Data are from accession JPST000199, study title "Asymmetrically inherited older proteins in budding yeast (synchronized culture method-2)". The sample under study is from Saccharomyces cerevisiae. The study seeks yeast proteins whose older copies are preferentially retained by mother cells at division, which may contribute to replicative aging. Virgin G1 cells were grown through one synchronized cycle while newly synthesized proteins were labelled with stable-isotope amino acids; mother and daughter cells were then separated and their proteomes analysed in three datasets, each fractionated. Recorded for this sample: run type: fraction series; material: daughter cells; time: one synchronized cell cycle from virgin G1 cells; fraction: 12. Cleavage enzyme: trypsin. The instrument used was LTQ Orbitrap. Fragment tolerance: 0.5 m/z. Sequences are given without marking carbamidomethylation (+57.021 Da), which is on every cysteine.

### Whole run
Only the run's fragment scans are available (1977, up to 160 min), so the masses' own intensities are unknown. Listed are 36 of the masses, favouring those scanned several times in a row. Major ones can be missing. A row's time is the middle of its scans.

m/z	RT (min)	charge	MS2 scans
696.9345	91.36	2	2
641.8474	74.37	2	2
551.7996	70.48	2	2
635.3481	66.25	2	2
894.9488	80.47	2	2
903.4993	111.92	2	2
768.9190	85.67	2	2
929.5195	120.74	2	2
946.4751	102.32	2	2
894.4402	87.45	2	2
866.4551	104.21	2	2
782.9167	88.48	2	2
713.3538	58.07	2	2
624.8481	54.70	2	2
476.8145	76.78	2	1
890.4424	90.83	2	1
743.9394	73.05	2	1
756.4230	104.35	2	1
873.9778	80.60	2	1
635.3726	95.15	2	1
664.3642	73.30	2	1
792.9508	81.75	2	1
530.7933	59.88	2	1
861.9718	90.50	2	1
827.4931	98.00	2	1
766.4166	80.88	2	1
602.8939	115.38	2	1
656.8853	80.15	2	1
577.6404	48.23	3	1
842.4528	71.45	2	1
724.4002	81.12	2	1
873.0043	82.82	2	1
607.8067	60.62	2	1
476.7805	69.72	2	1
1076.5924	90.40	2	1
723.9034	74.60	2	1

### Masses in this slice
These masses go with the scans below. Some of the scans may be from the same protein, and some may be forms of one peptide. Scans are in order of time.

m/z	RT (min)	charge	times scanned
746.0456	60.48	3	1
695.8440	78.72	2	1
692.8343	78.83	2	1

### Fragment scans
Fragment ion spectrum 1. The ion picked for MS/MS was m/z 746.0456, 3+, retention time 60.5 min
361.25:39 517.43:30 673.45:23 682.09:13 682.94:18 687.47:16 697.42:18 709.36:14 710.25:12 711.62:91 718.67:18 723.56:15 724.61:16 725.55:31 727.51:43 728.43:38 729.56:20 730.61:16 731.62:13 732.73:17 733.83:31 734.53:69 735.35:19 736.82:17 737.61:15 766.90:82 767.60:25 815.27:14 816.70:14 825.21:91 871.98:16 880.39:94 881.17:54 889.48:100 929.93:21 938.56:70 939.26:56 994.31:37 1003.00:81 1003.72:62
What each peak is: 517.43 = y4, 682.94 = y12 2+, 711.62 = y13 2+ +G, 825.21 = y15 2+ +VQ, 938.56 = y17 2+ +VQ, 1003.00 = y18 2+ +E, 361.25 = b3 +CAE, 687.47 = b6 +VQV, 815.27 = b7 +Q
Best candidate: CAEVQVQGPHGQSIIDHLNK[+6.0201] - 85%; or something unlisted - 15%

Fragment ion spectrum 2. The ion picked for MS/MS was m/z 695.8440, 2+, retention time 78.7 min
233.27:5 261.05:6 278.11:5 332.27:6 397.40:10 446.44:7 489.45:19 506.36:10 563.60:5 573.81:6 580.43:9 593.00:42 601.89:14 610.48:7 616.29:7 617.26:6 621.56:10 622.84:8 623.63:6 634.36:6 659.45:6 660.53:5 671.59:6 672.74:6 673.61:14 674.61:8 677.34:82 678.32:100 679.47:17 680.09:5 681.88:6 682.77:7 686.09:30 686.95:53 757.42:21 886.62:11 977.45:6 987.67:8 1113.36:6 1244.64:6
What each peak is: 397.40 = y3 +LMK[+6.0201], 610.48 = y5 +NV, 757.42 = y6 +F, 886.62 = y7 +E, 987.67 = y8 +T, 601.89 = y10 2+ +TN, 634.36 = b6, 593.00 = y10-H2O 2+, 616.29 = b6-H2O, 977.45 = b9-NH3, 686.95 = parent-H2O 2+
Best candidate: GMTNTEFNVLMK[+6.0201] - 99%

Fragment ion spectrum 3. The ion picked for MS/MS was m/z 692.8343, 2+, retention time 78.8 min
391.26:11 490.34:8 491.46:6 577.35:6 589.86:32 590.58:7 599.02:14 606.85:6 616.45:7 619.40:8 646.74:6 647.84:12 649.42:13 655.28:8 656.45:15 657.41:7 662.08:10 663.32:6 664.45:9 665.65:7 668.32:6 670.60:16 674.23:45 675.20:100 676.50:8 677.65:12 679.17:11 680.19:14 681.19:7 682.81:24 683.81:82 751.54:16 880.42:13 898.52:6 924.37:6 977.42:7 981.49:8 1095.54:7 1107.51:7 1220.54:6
Relative to scan 2, this peptide measures about 6.02 Da lighter. Moved by the same mass, divided by the ion's charge: scan 2's y3 to 391.26, y6 to 751.54, y7 to 880.42, y8 to 981.49, y10 2+ to 599.02.
What each peak is: 391.26 = y3 +LMK, 490.34 = y4 +V, 751.54 = y6 +FN, 880.42 = y7 +E, 981.49 = y8 +T, 1095.54 = y9 +N, 599.02 = y10 2+ +T, 664.45 = y11 2+ +M, 1107.51 = b10, 589.86 = y10-H2O 2+, 977.42 = b9-NH3, 1220.54 = b11-H2O, 683.81 = parent-H2O 2+
Best candidate: GMTNTEFNVLMK - 99%

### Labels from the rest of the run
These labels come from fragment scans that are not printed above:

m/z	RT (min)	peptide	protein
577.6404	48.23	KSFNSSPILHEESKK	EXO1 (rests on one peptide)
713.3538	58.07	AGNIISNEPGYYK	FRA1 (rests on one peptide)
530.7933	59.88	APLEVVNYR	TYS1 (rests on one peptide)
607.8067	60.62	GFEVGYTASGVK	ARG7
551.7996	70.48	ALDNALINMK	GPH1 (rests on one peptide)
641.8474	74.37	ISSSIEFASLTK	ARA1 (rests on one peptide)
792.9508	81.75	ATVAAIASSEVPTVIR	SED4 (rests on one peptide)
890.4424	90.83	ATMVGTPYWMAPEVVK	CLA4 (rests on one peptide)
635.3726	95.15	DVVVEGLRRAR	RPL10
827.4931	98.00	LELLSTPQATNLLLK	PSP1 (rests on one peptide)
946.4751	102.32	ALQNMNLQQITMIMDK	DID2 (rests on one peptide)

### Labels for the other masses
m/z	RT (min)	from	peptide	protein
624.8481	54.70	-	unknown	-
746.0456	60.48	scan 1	CAEVQVQGPHGQSIIDHLNK[+6.0201]	TMA64
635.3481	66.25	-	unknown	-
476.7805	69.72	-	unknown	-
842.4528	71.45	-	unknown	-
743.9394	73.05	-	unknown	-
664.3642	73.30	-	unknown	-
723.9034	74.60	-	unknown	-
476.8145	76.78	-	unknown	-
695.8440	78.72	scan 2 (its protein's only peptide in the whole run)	GMTNTEFNVLMK[+6.0201]	AKR1 (rests on one peptide)
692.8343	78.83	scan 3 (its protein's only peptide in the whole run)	GMTNTEFNVLMK	AKR1 (rests on one peptide)
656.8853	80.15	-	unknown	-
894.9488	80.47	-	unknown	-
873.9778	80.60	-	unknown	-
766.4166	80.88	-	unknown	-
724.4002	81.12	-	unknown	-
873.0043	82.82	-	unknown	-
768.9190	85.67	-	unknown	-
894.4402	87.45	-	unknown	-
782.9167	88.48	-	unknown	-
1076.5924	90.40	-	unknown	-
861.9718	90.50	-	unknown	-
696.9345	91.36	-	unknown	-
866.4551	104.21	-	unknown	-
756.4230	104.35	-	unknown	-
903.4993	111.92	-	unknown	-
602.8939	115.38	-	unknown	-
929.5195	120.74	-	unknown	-